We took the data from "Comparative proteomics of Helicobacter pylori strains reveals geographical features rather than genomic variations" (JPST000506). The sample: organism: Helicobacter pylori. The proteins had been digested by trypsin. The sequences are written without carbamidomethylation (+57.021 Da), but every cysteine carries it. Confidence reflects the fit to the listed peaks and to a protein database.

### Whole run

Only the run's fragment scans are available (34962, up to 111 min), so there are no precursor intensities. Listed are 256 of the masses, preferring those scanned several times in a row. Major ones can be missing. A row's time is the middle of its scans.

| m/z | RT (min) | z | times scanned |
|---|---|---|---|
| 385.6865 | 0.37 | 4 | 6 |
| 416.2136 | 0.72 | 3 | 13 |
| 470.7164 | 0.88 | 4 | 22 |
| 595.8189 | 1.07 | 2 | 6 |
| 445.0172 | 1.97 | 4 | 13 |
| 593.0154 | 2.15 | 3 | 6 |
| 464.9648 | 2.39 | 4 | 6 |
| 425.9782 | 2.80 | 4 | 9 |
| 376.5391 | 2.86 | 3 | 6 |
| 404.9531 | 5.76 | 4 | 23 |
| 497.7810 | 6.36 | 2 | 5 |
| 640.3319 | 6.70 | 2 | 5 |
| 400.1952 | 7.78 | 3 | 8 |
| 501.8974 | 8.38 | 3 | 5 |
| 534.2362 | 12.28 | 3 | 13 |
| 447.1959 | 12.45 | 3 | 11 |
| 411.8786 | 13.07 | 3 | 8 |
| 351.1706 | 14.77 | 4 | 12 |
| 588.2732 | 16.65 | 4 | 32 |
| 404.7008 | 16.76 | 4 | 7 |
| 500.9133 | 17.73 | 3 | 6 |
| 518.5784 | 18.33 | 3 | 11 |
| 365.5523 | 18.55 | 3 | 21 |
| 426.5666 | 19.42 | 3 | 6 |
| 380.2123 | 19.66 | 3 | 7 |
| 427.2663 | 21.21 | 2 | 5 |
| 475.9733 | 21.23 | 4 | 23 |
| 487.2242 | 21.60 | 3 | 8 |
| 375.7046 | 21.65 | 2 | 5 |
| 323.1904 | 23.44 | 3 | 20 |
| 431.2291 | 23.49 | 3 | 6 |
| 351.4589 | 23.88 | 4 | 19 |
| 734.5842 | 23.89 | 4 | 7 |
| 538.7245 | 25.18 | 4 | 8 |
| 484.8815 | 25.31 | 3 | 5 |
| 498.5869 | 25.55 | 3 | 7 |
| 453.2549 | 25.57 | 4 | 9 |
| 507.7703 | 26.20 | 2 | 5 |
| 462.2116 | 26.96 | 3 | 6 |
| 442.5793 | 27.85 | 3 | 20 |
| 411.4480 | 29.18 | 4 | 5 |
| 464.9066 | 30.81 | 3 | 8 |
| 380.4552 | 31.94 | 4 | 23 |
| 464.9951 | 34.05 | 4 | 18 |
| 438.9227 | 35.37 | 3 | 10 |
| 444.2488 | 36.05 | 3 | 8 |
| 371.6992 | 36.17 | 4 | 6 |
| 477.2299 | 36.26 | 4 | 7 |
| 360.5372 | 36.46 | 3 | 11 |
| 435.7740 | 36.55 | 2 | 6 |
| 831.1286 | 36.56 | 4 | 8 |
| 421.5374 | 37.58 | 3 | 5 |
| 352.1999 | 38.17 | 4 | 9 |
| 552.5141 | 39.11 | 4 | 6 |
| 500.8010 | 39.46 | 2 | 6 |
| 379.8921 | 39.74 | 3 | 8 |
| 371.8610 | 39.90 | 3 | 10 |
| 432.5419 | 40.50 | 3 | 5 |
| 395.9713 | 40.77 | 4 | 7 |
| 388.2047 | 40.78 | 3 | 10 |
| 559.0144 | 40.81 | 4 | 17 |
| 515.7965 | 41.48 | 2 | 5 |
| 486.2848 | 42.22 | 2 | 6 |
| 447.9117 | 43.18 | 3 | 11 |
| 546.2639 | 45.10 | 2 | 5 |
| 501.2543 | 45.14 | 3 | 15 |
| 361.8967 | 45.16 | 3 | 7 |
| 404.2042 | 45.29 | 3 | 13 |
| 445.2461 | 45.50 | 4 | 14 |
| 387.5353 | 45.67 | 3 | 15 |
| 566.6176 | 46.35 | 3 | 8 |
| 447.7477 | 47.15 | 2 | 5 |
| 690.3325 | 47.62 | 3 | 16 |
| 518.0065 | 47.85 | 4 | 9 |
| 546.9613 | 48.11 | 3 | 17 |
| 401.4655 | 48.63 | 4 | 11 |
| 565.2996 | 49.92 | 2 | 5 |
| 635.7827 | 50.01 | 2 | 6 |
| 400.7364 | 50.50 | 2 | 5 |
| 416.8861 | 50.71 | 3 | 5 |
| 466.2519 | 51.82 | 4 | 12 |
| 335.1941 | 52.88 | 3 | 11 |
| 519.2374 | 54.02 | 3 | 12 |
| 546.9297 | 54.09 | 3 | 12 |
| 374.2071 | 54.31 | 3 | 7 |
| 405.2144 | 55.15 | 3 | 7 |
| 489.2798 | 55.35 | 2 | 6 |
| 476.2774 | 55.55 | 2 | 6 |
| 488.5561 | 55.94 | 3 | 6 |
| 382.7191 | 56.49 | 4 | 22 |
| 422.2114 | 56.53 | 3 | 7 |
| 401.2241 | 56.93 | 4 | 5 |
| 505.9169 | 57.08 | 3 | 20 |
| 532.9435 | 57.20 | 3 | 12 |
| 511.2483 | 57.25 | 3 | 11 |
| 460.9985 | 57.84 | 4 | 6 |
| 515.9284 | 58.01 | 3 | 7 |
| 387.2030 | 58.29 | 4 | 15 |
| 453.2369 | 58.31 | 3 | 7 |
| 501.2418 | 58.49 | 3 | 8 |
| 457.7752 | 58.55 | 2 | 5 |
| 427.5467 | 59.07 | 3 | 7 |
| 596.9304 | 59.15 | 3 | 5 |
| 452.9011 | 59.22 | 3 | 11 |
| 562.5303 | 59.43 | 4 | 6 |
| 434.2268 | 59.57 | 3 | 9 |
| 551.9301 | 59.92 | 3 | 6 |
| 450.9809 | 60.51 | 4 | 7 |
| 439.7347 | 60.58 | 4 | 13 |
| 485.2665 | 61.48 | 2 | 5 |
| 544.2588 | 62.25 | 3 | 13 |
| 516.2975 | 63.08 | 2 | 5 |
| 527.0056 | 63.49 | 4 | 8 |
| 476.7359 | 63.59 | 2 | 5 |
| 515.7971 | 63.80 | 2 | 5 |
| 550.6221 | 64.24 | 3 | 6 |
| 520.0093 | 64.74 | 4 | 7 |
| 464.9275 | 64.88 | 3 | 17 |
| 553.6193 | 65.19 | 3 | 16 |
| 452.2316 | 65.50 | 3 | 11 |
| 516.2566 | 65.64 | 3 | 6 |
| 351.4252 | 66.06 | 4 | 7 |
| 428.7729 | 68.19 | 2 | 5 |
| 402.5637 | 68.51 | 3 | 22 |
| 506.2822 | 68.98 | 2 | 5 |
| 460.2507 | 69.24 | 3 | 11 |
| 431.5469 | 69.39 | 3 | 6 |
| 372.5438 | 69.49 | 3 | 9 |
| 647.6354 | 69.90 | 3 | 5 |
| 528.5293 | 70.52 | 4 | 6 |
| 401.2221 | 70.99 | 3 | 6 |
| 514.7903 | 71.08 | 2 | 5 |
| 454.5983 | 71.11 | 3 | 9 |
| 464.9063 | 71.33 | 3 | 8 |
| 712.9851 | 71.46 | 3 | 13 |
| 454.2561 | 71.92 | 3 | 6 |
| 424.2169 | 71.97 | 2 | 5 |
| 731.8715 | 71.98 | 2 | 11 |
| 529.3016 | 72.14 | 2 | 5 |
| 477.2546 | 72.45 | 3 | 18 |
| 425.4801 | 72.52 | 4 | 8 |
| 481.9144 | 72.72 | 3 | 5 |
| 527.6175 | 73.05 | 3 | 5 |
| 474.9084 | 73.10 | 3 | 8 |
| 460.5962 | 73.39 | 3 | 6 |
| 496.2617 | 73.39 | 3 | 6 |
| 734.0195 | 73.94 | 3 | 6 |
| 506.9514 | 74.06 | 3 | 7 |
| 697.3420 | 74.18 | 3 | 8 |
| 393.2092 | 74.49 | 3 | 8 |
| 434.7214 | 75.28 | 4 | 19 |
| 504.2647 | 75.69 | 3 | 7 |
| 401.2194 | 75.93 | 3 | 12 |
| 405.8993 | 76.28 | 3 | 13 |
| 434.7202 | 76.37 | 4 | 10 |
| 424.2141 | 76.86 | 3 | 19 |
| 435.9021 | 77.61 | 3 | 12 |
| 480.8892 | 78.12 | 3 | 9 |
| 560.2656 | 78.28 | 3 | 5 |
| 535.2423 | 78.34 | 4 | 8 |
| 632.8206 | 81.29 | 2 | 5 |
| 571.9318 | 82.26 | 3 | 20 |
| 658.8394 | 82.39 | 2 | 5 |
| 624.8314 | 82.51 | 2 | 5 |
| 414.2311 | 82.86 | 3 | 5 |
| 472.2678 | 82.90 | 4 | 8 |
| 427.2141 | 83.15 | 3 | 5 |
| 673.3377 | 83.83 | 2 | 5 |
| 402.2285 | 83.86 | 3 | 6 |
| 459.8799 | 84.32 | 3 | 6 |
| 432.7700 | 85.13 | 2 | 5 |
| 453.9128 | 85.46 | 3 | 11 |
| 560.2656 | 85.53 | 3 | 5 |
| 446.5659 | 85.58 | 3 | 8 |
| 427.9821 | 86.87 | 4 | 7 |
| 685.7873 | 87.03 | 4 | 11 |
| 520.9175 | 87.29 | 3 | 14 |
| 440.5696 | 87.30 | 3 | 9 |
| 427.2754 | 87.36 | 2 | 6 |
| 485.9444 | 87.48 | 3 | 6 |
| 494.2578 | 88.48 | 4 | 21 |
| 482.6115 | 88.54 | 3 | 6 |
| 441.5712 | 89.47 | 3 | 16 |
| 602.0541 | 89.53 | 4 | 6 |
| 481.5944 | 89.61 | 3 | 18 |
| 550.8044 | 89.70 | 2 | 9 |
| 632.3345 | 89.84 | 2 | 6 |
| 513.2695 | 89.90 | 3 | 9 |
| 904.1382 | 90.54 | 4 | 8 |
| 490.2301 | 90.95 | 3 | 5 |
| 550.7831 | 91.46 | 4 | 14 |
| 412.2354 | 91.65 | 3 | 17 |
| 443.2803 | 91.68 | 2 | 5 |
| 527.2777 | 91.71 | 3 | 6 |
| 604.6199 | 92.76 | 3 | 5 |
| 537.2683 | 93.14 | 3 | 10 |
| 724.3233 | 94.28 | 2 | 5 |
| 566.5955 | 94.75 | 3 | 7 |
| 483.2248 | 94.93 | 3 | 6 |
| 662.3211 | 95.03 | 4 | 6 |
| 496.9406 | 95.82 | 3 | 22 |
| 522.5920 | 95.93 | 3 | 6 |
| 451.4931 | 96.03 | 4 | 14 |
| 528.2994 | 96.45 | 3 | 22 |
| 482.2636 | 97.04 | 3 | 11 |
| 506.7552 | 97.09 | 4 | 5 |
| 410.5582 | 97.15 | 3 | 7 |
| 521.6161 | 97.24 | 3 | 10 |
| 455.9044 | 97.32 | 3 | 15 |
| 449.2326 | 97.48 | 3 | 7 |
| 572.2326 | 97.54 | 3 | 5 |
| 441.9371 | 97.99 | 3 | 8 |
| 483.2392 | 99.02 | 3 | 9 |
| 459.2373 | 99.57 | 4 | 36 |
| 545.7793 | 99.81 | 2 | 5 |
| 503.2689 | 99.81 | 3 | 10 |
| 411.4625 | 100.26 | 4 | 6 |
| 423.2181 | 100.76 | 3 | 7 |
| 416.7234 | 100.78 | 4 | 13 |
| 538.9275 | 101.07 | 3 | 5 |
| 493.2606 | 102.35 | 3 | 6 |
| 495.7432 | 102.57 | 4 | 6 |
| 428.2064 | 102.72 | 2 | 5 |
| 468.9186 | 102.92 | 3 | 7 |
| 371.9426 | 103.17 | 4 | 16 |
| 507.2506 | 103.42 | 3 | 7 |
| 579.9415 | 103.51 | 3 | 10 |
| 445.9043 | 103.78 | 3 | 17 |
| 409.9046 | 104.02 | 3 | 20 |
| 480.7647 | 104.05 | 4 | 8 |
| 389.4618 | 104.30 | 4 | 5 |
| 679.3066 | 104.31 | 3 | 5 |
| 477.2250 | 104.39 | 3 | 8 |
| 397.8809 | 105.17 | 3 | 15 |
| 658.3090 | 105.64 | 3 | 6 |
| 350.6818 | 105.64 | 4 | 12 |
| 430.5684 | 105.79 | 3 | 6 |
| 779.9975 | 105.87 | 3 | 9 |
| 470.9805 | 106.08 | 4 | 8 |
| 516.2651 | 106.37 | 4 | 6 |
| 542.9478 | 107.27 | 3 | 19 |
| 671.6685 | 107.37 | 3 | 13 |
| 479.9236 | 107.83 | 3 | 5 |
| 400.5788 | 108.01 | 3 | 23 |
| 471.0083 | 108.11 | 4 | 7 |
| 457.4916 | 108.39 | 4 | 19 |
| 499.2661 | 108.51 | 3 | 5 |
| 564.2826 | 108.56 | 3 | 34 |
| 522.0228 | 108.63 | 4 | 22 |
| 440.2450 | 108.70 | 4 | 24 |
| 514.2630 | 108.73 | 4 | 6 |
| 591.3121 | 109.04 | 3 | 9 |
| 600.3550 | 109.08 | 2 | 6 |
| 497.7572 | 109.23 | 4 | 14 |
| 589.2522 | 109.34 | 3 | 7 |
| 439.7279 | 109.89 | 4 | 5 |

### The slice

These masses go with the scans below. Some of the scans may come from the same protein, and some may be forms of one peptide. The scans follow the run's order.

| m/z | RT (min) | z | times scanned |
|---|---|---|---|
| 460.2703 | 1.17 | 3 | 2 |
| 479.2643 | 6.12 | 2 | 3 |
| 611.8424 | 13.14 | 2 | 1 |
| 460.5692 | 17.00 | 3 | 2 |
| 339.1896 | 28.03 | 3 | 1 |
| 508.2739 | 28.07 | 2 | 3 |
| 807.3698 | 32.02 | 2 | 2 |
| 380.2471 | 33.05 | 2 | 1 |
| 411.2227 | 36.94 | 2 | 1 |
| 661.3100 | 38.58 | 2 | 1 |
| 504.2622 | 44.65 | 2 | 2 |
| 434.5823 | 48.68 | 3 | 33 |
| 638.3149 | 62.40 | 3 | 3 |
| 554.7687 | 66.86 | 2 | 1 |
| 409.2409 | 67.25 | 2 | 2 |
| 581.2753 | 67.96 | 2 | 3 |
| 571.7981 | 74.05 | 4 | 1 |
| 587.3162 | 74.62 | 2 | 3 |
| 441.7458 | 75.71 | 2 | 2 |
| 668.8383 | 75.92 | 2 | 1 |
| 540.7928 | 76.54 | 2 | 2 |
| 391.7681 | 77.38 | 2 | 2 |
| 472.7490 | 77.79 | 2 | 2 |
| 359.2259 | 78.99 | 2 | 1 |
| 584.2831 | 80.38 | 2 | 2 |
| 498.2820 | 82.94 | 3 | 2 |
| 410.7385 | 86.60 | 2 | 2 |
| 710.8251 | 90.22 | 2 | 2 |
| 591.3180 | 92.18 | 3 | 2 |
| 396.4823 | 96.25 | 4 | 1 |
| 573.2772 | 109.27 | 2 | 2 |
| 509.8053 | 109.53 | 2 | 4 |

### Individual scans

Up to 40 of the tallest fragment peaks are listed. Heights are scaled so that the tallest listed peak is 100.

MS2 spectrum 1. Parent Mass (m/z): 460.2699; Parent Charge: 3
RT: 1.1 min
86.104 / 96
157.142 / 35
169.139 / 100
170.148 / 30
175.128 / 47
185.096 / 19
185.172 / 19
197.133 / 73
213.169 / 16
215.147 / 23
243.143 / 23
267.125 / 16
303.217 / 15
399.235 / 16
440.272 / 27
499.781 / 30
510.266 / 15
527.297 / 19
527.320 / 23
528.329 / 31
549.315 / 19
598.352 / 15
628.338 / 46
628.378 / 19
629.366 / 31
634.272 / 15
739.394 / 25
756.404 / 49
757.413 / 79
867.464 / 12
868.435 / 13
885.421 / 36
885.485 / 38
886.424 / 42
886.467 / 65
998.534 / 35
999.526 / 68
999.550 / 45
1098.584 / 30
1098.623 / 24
Annotated peaks:
303.217: y2 +KR
440.272: y3 +H
527.297: y4 +S
756.404: y6 +QT
998.534: y8 +IE
499.781: y8++
549.315: y9++ +V
739.394: y6-NH3
868.435: y7-NH3
Ranking: {"IAPVIEQTSHKR": "confident"}

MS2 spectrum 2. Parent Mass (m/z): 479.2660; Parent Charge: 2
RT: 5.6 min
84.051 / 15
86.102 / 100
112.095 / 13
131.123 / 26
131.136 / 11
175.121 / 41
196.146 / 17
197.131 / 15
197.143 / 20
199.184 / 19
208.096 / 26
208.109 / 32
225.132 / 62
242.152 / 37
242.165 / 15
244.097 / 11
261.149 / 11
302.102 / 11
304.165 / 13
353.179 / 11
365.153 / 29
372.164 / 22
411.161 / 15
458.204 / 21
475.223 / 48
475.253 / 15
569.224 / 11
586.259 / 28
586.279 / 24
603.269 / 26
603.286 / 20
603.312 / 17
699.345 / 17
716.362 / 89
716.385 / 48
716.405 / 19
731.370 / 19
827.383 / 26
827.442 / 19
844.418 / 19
Annotated peaks:
175.121: y1 +R
304.165: y2 +E
475.223: y4 +GN
603.286: y5 +Q
716.362: y6 +L
844.418: y7 +Q
242.152: b2 +LQ
458.204: y4-NH3
586.259: y5-NH3
699.345: y6-NH3
Ranking: {"LQLQGNER": "confident"}

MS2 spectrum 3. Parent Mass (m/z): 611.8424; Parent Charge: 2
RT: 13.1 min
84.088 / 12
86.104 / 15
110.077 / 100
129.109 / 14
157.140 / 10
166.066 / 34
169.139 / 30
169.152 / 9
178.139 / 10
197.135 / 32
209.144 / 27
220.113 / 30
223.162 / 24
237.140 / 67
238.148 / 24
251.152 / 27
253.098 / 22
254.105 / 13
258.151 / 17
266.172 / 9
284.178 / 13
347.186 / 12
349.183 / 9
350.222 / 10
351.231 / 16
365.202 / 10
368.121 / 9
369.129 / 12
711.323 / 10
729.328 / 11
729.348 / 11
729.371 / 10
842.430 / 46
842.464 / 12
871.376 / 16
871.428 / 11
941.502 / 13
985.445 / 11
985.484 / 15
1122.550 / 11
Annotated peaks:
729.348: y6
842.430: y7 +I
941.502: y8 +V
Ranking: {"IAPVIEQTSHK": "probable"}

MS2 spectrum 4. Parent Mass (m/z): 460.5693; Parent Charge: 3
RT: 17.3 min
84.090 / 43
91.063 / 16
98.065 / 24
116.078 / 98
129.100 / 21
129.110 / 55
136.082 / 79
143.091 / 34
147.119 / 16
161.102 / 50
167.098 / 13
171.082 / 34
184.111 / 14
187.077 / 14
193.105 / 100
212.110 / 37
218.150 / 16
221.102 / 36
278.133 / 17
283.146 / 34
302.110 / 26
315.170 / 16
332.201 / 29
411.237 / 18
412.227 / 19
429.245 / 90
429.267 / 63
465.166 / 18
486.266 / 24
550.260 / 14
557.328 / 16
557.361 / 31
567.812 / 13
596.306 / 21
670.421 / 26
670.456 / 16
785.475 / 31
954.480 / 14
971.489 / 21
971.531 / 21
Annotated peaks:
218.150: y2 +AK
429.245: y4 +PN
670.421: y6 +LK
971.531: y9 +GED
486.266: y9++
596.306: y11++ +GY
315.170: y3-NH3
411.237: y4-H2O
954.480: y9-NH3
Ranking: {"STGYGEDLKPNAK": "probable"}

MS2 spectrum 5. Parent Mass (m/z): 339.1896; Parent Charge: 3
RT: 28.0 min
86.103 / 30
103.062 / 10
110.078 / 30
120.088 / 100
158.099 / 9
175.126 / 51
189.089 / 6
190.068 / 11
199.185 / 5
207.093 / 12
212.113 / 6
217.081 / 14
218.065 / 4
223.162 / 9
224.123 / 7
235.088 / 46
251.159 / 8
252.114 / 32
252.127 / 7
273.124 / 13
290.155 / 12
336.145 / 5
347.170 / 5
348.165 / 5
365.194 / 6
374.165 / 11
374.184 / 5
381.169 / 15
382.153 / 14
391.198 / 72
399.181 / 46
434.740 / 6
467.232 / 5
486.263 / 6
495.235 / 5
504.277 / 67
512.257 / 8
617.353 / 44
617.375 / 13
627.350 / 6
Annotated peaks:
391.198: y3 +TDR
504.277: y4 +I
617.353: y5 +I
434.740: y7++ +NH
399.181: b3 +FNH
512.257: b4 +I
273.124: y2-NH3
374.165: y3-NH3
486.263: y4-H2O
381.169: b3-H2O
382.153: b3-NH3
495.235: b4-NH3
365.194: int NHI
Ranking: {"FNHIITDR": "confident"}

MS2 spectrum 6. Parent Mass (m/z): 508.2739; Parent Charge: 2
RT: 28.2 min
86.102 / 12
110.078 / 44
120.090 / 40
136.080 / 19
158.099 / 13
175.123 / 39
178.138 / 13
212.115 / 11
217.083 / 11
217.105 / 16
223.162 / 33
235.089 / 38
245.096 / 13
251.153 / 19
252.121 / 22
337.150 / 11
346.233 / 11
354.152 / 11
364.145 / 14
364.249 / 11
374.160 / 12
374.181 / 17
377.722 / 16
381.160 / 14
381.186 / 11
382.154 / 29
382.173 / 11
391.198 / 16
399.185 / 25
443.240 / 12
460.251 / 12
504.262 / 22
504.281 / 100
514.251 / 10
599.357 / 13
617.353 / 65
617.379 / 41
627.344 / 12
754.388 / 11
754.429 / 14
The same neutral mass as scan 5, at another charge and at about the same time. Recurring here: scan 5's b3, y3, y4 and y5.
Annotated peaks:
175.123: y1 +R
391.198: y3 +TD
504.281: y4 +I
617.353: y5 +I
754.429: y6 +H
377.722: y6++
399.185: b3 +FNH
599.357: y5-H2O
245.096: b2-NH3
382.154: b3-NH3
Ranking: {"FNHIITDR": "confident"}

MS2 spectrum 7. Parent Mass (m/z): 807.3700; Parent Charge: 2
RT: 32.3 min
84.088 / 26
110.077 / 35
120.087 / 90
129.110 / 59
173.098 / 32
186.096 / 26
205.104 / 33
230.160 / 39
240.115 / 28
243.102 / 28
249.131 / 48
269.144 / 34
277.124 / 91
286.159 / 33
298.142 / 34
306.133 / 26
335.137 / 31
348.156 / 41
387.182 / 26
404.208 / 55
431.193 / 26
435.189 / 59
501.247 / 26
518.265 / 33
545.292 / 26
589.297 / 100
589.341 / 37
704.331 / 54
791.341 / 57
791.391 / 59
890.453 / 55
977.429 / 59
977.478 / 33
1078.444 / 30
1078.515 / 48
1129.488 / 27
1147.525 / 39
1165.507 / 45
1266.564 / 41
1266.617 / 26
Annotated peaks:
518.265: y4
589.297: y5 +A
704.331: y6 +D
977.478: y9 +SVS
1078.515: y10 +T
1266.617: y12 +TS
348.156: b3 +FEA
501.247: y4-NH3
387.182: y7-H2O++
1147.525: y11-H2O
431.193: b4-H2O
Ranking: {"FEATSTSVSDANTQR": "probable"}

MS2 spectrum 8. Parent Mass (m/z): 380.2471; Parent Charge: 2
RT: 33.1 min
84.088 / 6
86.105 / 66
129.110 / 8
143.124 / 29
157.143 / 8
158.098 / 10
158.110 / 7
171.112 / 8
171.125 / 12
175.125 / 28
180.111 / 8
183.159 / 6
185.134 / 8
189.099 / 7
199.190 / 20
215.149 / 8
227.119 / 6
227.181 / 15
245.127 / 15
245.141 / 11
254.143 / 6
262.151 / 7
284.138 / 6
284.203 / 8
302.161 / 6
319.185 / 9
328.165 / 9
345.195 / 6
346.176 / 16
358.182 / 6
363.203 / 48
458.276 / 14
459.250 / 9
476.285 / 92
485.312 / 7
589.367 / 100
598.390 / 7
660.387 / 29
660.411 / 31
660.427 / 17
Annotated peaks:
262.151: y2 +SR
363.203: y3 +T
476.285: y4 +L
589.367: y5 +I
660.411: y6 +A
171.112: b2 +VA
245.127: y2-NH3
345.195: y3-H2O
346.176: y3-NH3
458.276: y4-H2O
459.250: y4-NH3
Ranking: {"VAILTSR": "likely", "VALITSR": "unlikely"}

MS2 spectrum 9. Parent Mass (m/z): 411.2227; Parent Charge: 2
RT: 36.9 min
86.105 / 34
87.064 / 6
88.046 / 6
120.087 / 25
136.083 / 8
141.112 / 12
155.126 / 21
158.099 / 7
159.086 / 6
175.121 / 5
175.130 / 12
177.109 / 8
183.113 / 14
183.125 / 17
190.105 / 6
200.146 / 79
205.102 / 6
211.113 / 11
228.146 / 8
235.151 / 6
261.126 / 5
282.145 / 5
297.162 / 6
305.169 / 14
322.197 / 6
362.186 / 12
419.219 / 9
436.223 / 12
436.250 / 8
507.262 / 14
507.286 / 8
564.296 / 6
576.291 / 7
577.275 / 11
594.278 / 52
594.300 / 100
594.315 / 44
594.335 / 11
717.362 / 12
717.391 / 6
Annotated peaks:
175.121: y1 +R
436.223: y4 +GGF
507.262: y5 +A
594.300: y6 +S
362.186: y3-NH3
576.291: y6-H2O
577.275: y6-NH3
Ranking: {"NISAGGFR": "confident"}

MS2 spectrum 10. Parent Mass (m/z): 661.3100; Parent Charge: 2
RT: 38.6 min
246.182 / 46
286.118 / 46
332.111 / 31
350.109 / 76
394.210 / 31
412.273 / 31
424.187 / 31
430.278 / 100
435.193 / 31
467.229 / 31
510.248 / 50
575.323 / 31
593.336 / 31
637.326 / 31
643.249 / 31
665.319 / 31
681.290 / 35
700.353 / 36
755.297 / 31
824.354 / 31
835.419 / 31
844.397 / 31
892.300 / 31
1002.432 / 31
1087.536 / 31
Annotated peaks:
246.182: y2 +VK
593.336: y5 +YPS
1087.536: y9
575.323: y5-H2O
Ranking: {"SM[+15.9949]DIEHYPSVK": "probable"}

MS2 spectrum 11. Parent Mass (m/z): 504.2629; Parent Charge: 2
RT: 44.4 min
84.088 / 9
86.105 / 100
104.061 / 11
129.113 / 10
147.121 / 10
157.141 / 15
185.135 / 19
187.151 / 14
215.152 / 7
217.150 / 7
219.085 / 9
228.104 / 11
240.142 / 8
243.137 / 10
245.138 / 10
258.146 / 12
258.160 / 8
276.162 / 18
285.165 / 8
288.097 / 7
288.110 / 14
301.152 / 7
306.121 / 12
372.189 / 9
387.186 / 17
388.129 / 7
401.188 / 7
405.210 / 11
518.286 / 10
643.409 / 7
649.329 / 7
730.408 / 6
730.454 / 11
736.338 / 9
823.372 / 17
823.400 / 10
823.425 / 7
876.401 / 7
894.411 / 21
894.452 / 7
Annotated peaks:
518.286: y4
649.329: y5 +M
823.400: y7 +SS
894.411: y8 +A
258.146: y2-H2O
387.186: y3-H2O
876.401: y8-H2O
Ranking: {"IASSMLEEK": "confident"}

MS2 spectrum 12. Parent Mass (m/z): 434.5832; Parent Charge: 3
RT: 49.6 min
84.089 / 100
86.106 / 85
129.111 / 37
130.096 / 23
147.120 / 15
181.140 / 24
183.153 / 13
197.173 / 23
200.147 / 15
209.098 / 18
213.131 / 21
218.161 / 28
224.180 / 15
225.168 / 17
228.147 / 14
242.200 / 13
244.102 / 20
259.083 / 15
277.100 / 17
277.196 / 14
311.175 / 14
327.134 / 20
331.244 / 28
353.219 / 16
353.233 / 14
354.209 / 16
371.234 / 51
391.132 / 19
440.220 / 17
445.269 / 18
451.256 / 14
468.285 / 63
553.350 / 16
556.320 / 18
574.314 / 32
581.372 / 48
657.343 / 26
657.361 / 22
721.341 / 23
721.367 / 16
Annotated peaks:
331.244: y3 +LAK
445.269: y4 +N
574.314: y5 +E
721.367: y6 +M[+15.9949]
371.234: b3 +KIE
468.285: b4 +P
581.372: b5 +I
556.320: y5-H2O
657.361: y6-CH4SO
224.180: b2-H2O
353.219: b3-H2O
354.209: b3-NH3
451.256: b4-NH3
391.132: int M[+15.9949]EN
Ranking: {"KIEPIM[+15.9949]ENLAK": "confident"}

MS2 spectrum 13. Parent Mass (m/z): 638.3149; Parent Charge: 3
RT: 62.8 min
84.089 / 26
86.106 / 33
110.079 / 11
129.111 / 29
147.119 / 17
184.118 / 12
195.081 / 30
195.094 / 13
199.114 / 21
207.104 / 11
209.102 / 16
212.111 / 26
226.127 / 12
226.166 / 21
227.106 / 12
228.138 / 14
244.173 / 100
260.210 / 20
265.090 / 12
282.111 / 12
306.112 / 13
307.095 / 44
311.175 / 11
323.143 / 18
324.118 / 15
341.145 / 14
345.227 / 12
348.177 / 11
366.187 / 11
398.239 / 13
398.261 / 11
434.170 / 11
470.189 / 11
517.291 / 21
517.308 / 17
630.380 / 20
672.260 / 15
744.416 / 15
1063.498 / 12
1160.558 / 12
Annotated peaks:
517.291: y5
630.380: y6 +I
744.416: y7 +N
341.145: b3 +NPE
398.239: y4-H2O
324.118: b3-NH3
Ranking: {"NPEQDNKDDLNITATPK": "likely"}

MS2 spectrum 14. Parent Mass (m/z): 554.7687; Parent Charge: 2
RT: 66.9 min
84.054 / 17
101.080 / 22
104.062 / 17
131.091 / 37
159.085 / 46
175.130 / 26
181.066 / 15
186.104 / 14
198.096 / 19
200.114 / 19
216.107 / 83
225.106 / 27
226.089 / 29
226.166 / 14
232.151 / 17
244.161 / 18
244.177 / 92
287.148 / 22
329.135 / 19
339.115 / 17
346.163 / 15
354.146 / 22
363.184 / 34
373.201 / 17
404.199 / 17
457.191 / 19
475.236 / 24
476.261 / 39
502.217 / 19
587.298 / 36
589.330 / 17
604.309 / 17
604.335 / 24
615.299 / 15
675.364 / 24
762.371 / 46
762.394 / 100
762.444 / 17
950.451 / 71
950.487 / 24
Annotated peaks:
363.184: y3 +MGR
476.261: y4 +I
604.335: y5 +Q
675.364: y6 +A
762.394: y7 +S
950.451: y9 +GM
587.298: y5-NH3
Ranking: {"SAGMSAQIMGR": "confident"}

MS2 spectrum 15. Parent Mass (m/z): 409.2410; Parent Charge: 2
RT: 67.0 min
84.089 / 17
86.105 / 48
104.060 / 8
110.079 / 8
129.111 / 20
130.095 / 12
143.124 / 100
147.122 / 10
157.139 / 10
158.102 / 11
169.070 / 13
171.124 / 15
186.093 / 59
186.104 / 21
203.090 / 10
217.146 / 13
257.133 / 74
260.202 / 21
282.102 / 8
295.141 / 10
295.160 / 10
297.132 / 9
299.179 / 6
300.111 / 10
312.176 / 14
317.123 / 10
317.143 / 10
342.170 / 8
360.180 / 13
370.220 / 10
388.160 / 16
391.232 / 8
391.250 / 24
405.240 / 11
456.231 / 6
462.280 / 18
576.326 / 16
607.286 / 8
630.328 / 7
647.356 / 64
Annotated peaks:
391.232: y3 +MLK
462.280: y4 +A
576.326: y5 +N
647.356: y6 +A
630.328: y6-NH3
Ranking: {"GIANAMLK": "probable"}

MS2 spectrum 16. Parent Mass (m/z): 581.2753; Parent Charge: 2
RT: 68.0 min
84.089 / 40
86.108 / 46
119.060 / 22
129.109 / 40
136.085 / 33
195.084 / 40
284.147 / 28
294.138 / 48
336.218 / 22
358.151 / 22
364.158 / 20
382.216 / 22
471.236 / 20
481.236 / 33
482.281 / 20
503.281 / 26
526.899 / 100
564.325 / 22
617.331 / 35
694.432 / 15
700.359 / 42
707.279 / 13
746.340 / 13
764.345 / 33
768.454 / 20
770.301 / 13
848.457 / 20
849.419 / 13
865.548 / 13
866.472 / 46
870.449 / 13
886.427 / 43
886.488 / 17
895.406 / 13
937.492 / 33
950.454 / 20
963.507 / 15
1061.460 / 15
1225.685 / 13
Annotated peaks:
503.281: y5
617.331: y6 +N
950.454: y8 +WM[+15.9949]
700.359: y7-CH4SO
746.340: y7-H2O
770.301: b6-H2O
Ranking: {"NPWM[+15.9949]NEGGIK": "probable"}

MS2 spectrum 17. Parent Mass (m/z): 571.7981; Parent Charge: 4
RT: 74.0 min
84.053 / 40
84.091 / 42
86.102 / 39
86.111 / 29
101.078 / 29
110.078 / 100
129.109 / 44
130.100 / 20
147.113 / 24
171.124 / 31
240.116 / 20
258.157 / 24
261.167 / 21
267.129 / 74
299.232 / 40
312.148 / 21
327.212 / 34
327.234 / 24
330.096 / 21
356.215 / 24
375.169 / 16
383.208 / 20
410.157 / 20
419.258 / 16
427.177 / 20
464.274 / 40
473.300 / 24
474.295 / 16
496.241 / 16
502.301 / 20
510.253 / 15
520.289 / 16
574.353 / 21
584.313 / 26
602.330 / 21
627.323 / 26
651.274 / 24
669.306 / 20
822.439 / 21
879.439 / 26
Annotated peaks:
147.113: y1 +K
327.212: b3 +RVA
464.274: b4 +H
383.208: b7++ +TEA
879.439: b9 +GG
Ranking: {"RVAHTEAGGITQHIGAYM[+15.9949]VEK": "probable"}

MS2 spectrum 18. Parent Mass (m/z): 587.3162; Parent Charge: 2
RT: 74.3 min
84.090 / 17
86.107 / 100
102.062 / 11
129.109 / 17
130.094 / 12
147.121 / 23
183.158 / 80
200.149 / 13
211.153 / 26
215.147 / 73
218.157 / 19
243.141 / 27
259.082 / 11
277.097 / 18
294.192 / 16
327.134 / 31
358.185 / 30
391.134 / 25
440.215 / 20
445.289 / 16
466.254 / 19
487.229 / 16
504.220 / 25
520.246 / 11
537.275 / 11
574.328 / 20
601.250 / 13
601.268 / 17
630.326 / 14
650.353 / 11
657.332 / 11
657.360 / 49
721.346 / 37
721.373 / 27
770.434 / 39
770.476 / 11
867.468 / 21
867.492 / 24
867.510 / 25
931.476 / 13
Annotated peaks:
574.328: y5
721.346: y6 +M[+15.9949]
931.476: y8 +PI
466.254: y8++
657.360: y6-CH4SO
867.492: y8-CH4SO
Ranking: {"IEPIM[+15.9949]ENLAK": "probable"}

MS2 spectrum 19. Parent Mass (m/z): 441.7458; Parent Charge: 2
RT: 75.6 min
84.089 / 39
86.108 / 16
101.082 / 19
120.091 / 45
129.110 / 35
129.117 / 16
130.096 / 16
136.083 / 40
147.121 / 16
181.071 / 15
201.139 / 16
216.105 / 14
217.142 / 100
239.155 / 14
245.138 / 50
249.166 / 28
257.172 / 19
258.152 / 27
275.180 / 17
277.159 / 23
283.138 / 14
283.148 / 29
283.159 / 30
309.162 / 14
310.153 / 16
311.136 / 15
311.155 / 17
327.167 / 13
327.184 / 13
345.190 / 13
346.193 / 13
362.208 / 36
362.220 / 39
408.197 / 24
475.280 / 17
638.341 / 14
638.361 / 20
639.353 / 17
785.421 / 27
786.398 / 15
Annotated peaks:
362.208: y3 +SQK
475.280: y4 +L
638.341: y5 +Y
785.421: y6 +F
408.197: b3 +PFY
Ranking: {"PFYLSQK": "possible"}

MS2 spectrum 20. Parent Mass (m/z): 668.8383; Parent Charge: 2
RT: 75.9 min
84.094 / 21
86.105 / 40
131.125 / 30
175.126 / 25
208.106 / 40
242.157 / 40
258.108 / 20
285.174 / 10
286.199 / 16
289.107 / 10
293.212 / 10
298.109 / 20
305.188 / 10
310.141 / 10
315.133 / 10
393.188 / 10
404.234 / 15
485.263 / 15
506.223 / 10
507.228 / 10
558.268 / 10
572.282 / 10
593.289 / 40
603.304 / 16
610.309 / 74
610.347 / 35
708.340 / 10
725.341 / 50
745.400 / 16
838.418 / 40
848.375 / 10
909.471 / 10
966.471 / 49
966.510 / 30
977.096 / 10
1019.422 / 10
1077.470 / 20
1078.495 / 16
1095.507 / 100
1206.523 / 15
Annotated peaks:
610.309: y4
725.341: y5 +D
838.418: y6 +I
909.471: y7 +A
966.471: y8 +G
1095.507: y9 +E
593.289: y4-NH3
1078.495: y9-NH3
258.108: int QE
Ranking: {"LQEGAIDCFKR": "confident"}

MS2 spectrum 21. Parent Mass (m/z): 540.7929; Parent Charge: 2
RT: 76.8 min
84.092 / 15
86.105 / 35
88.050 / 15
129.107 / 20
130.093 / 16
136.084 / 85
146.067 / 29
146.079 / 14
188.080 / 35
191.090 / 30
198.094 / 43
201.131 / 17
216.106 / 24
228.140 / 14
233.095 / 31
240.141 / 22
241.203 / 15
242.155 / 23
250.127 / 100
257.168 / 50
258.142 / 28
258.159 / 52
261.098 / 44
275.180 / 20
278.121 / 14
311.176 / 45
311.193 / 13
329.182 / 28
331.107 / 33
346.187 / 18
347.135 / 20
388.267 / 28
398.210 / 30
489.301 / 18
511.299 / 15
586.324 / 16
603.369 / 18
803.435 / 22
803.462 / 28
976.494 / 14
Annotated peaks:
489.301: y4
803.462: y7 +SLN
258.142: y2-NH3
586.324: y5-NH3
347.135: b3-H2O
Ranking: {"NYSLNTLQK": "probable"}

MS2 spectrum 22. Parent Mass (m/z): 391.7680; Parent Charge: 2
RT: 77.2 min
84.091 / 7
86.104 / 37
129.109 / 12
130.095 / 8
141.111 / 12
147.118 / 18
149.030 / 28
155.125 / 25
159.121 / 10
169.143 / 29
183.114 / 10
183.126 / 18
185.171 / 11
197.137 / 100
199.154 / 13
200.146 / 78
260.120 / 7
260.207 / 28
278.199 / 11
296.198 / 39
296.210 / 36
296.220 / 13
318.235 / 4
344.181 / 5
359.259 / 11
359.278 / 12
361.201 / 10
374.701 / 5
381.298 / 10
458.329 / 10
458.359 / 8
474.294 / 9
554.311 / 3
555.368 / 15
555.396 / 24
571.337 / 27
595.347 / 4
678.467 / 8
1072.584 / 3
Annotated peaks:
359.259: y3 +VIK
458.329: y4 +V
555.396: y5 +P
278.199: y5++
Ranking: {"NIPVVIK": "probable"}

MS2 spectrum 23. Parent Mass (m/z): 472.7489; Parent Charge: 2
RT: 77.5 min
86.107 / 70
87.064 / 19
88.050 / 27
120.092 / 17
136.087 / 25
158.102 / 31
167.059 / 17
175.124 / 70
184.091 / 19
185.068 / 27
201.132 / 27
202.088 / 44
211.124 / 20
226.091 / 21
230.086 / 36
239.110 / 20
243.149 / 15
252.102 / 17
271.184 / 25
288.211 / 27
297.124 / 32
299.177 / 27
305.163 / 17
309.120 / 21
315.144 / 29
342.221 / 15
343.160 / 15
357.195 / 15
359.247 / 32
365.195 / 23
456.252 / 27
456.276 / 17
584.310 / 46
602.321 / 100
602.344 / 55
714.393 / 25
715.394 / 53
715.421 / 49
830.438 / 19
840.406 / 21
Annotated peaks:
359.247: y3 +ALR
602.321: y5 +EN
715.421: y6 +L
830.438: y7 +D
343.160: b3 +NDL
456.252: y4-NH3
584.310: y5-H2O
Ranking: {"NDLENALR": "probable"}

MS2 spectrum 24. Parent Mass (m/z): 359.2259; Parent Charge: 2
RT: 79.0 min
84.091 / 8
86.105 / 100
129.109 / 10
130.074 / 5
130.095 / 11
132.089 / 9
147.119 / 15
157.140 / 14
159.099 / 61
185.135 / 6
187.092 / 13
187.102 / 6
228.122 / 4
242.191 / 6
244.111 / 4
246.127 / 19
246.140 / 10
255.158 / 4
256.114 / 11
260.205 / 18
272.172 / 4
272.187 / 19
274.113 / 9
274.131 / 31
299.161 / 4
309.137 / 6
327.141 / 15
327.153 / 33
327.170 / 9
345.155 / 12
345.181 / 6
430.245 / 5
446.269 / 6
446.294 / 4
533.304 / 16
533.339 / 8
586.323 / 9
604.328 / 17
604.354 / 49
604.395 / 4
Annotated peaks: no ion series assigned
Ranking: not identified

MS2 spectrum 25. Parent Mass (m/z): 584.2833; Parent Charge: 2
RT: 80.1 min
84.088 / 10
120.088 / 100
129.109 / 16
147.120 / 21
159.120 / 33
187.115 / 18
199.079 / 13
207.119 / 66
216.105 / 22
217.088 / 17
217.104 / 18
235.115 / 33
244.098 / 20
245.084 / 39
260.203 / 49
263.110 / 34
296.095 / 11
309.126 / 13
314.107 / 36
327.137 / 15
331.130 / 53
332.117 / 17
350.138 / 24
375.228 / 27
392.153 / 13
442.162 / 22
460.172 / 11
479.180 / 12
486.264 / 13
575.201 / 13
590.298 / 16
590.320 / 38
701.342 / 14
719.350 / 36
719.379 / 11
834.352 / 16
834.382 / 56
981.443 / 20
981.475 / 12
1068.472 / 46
Annotated peaks:
375.228: y3 +DLK
590.320: y5 +SQ
719.350: y6 +E
834.382: y7 +D
981.443: y8 +F
1068.472: y9 +S
486.264: y4-NH3
701.342: y6-H2O
Ranking: {"VSFDESQDLK": "confident"}

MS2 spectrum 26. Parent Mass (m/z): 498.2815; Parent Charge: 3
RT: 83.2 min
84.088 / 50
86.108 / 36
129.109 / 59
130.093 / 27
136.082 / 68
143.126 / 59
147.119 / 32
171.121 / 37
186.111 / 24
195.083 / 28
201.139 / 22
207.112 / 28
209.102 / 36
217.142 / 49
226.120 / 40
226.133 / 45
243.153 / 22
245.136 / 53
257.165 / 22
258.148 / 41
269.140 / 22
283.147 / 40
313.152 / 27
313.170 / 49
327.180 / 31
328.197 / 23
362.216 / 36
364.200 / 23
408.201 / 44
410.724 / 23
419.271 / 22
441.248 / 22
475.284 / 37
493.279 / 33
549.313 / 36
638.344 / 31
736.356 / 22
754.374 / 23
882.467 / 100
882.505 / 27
Annotated peaks:
475.284: y4
638.344: y5 +Y
882.467: y7 +PF
258.148: y2-NH3
Ranking: {"AVPTNKPFYLSQK": "probable"}

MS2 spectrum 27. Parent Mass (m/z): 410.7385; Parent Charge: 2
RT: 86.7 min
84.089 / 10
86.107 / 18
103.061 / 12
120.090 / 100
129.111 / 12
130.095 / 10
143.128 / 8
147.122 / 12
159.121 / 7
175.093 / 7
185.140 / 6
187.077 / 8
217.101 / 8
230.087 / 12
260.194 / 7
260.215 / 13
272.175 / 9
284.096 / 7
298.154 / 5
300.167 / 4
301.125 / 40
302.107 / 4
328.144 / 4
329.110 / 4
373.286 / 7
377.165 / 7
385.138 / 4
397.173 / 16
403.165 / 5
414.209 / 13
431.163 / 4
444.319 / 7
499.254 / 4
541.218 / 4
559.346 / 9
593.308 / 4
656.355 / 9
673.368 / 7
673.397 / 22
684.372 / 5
Annotated peaks:
260.194: y2 +IK
373.286: y3 +L
444.319: y4 +A
559.346: y5 +D
673.397: y6 +N
656.355: y6-NH3
431.163: b4-NH3
Ranking: {"FNDALIK": "likely", "FNDALLK": "unlikely"}

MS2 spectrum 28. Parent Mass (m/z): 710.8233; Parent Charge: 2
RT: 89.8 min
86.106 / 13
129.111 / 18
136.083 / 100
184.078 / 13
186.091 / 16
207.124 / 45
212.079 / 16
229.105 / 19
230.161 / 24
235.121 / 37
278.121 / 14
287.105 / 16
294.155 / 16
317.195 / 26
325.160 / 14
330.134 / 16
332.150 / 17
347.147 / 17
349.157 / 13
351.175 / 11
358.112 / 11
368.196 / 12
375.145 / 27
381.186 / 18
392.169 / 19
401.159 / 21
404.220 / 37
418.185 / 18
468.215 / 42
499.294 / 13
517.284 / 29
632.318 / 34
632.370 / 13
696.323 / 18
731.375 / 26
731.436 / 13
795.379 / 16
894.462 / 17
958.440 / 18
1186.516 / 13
Annotated peaks:
381.186: y3 +SM[+15.9949]K
468.215: y4 +S
696.323: y6 +DL
795.379: y7 +V
958.440: y8 +Y
349.157: b3 +YAN
894.462: y8-CH4SO
Ranking: {"YANNYVDLSSM[+15.9949]K": "probable"}

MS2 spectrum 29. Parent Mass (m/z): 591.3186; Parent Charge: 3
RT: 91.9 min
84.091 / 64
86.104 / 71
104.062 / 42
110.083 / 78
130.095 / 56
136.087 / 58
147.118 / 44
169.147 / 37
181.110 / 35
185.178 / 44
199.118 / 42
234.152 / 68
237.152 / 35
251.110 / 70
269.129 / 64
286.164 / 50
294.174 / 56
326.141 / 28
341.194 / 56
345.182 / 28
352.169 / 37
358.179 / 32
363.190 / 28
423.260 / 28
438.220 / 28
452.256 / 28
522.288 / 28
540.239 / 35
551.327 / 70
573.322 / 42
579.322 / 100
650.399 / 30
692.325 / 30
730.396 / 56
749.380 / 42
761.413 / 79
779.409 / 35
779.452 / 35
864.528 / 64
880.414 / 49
Annotated peaks:
341.194: y3 +HGK
749.380: y7
880.414: y8 +M
579.322: b5
779.452: b7 +VT
269.129: b2-NH3
Ranking: {"ERPPVVTIMGHVDHGK": "probable"}

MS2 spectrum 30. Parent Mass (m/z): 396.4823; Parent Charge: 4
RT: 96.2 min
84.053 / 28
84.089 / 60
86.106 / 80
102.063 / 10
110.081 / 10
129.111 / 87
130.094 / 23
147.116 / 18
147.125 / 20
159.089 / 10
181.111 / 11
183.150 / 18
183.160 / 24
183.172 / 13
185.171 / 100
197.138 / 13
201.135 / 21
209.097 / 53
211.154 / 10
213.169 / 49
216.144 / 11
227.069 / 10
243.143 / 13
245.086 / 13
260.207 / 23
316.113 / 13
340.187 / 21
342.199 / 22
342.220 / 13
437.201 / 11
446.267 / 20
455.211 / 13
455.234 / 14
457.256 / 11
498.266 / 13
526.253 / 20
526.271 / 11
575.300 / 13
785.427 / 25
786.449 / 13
Annotated peaks:
446.267: y4
575.300: y5 +E
785.427: y7 +PI
342.199: b3 +LVE
Ranking: {"LVEPGSSKPIEDALK": "possible", "LVEPGSSKPIEDAIK": "possible"}

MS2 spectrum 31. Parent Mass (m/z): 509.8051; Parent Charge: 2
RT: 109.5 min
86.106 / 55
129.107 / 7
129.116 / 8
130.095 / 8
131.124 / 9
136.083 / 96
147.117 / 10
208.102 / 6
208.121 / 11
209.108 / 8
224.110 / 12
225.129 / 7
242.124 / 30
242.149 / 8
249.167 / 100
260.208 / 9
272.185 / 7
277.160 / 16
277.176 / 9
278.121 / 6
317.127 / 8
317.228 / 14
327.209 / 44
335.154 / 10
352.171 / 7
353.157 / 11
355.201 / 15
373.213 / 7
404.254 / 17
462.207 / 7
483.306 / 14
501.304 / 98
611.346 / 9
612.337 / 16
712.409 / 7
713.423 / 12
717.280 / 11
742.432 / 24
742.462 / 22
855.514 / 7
Annotated peaks:
404.254: y4
501.304: y5 +P
742.432: y7 +LQ
855.514: y8 +I
277.160: b2 +YI
242.149: y5-H2O++
611.346: y6-H2O
612.337: y6-NH3
355.201: int PSGL
Ranking: {"YILQPSGLK": "confident"}

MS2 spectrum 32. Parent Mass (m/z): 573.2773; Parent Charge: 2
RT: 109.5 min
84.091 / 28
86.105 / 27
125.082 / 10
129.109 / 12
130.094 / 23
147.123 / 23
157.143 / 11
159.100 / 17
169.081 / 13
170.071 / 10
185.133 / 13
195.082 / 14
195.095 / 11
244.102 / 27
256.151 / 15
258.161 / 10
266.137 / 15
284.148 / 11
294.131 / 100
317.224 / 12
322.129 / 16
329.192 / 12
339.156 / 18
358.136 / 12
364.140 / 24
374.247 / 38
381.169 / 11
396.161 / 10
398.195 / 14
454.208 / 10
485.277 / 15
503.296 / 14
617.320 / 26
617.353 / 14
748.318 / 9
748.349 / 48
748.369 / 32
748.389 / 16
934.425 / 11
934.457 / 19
Annotated peaks:
317.224: y3 +GIK
374.247: y4 +G
503.296: y5 +E
617.320: y6 +N
748.369: y7 +M
934.457: y8 +W
398.195: b3 +NPW
485.277: y5-H2O
195.082: b2-NH3
Ranking: {"NPWMNEGGIK": "confident"}

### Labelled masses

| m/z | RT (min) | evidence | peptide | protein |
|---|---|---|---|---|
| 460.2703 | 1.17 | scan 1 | IAPVIEQTSHKR | dnaN |
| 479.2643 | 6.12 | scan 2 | LQLQGNER | a variant or close relative of ribH |
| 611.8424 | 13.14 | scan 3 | IAPVIEQTSHK | dnaN |
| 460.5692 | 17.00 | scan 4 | STGYGEDLKPNAK | Lipoprotein (A0ABD7CBN2) |
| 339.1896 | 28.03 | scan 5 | FNHIITDR | ribH |
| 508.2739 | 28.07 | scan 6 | FNHIITDR | ribH |
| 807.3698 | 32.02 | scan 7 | FEATSTSVSDANTQR | homB |
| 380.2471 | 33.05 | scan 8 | VAILTSR (I or L uncertain) | ribH |
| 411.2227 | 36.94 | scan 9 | NISAGGFR | Disulfide bond formation protein B (A0A7K1P163) |
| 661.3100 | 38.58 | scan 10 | SM[+15.9949]DIEHYPSVK | Lipoprotein (A0ABD7CBN2) |
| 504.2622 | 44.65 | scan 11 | IASSMLEEK | nusB |
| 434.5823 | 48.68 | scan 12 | KIEPIM[+15.9949]ENLAK | DUF953 domain-containing protein (A0A2T6Q139) |
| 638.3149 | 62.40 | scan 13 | NPEQDNKDDLNITATPK (uncertain) | a variant or close relative of infB, if the peptide is right |
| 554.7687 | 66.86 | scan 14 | SAGMSAQIMGR | rplB |
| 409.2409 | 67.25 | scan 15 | GIANAMLK | a variant or close relative of ribH |
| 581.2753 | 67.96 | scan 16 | NPWM[+15.9949]NEGGIK | a variant or close relative of infB |
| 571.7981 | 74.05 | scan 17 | RVAHTEAGGITQHIGAYM[+15.9949]VEK | infB |
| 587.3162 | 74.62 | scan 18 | IEPIM[+15.9949]ENLAK | DUF953 domain-containing protein (A0A2T6Q139) |
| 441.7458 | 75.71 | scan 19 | PFYLSQK (uncertain) | Lipoprotein (A0ABD7CBN2), if the peptide is right |
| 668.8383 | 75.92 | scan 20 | LQEGAIDCFKR | ribH |
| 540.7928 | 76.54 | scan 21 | NYSLNTLQK | Disulfide bond formation protein B (A0A7K1P163) |
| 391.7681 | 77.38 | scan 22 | NIPVVIK | infB |
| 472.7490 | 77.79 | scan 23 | NDLENALR | dnaN |
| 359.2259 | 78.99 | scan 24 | unlabelled | - |
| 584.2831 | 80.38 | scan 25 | VSFDESQDLK | DUF953 domain-containing protein (A0A2T6Q139) |
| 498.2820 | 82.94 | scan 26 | AVPTNKPFYLSQK | Lipoprotein (A0ABD7CBN2) |
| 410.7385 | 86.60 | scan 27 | FNDALIK (I or L uncertain) | a variant or close relative of Lipoprotein (A0ABD7CBN2) |
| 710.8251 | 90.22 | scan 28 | YANNYVDLSSM[+15.9949]K | Lipoprotein (A0ABD7CBN2) |
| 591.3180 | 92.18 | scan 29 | ERPPVVTIMGHVDHGK | infB |
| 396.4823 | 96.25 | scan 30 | LVEPGSSKPIEDALK (I or L uncertain) | DUF953 domain-containing protein (A0A2T6Q139) |
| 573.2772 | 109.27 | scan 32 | NPWMNEGGIK | a variant or close relative of infB |
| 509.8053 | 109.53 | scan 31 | YILQPSGLK | rplB |

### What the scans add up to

- Scans 1, 3 and 23: 3 peptides of Beta sliding clamp (dnaN, O25242). These scans cover residues 8-15 and 141-152 of its 374 residues.
- Scans 2, 5, 6, 8, 15 and 20: 5 peptides of 6,7-dimethyl-8-ribityllumazine synthase (ribH, A0A6F8EW73) or of its close relatives.
- Scans 4, 10, 26, 27 and 28: 5 peptides of Lipoprotein (HGK51_00405, A0ABD7CBN2) or of its close relatives. Scan 19 may belong here too.
- Scans 9 and 21: 2 peptides of Disulfide bond formation protein B (F7218_05750, A0A7K1P163). These scans cover residues 138-146 and 461-468 of its 489 residues.
- Scans 12, 18, 25 and 30: 4 peptides of DUF953 domain-containing protein (C2R72_00835, A0A2T6Q139). These scans cover residues 33-43, 54-63 and 87-101 of its 104 residues.
- Scans 14 and 31: 2 peptides of Large ribosomal subunit protein uL2 (rplB, P56030). These scans cover residues 103-111 and 158-168 of its 276 residues.
- Scans 16, 17, 22, 29 and 32: 4 peptides of Translation initiation factor IF-2 (infB, P55972) or of its close relatives. Scan 13 may belong here too.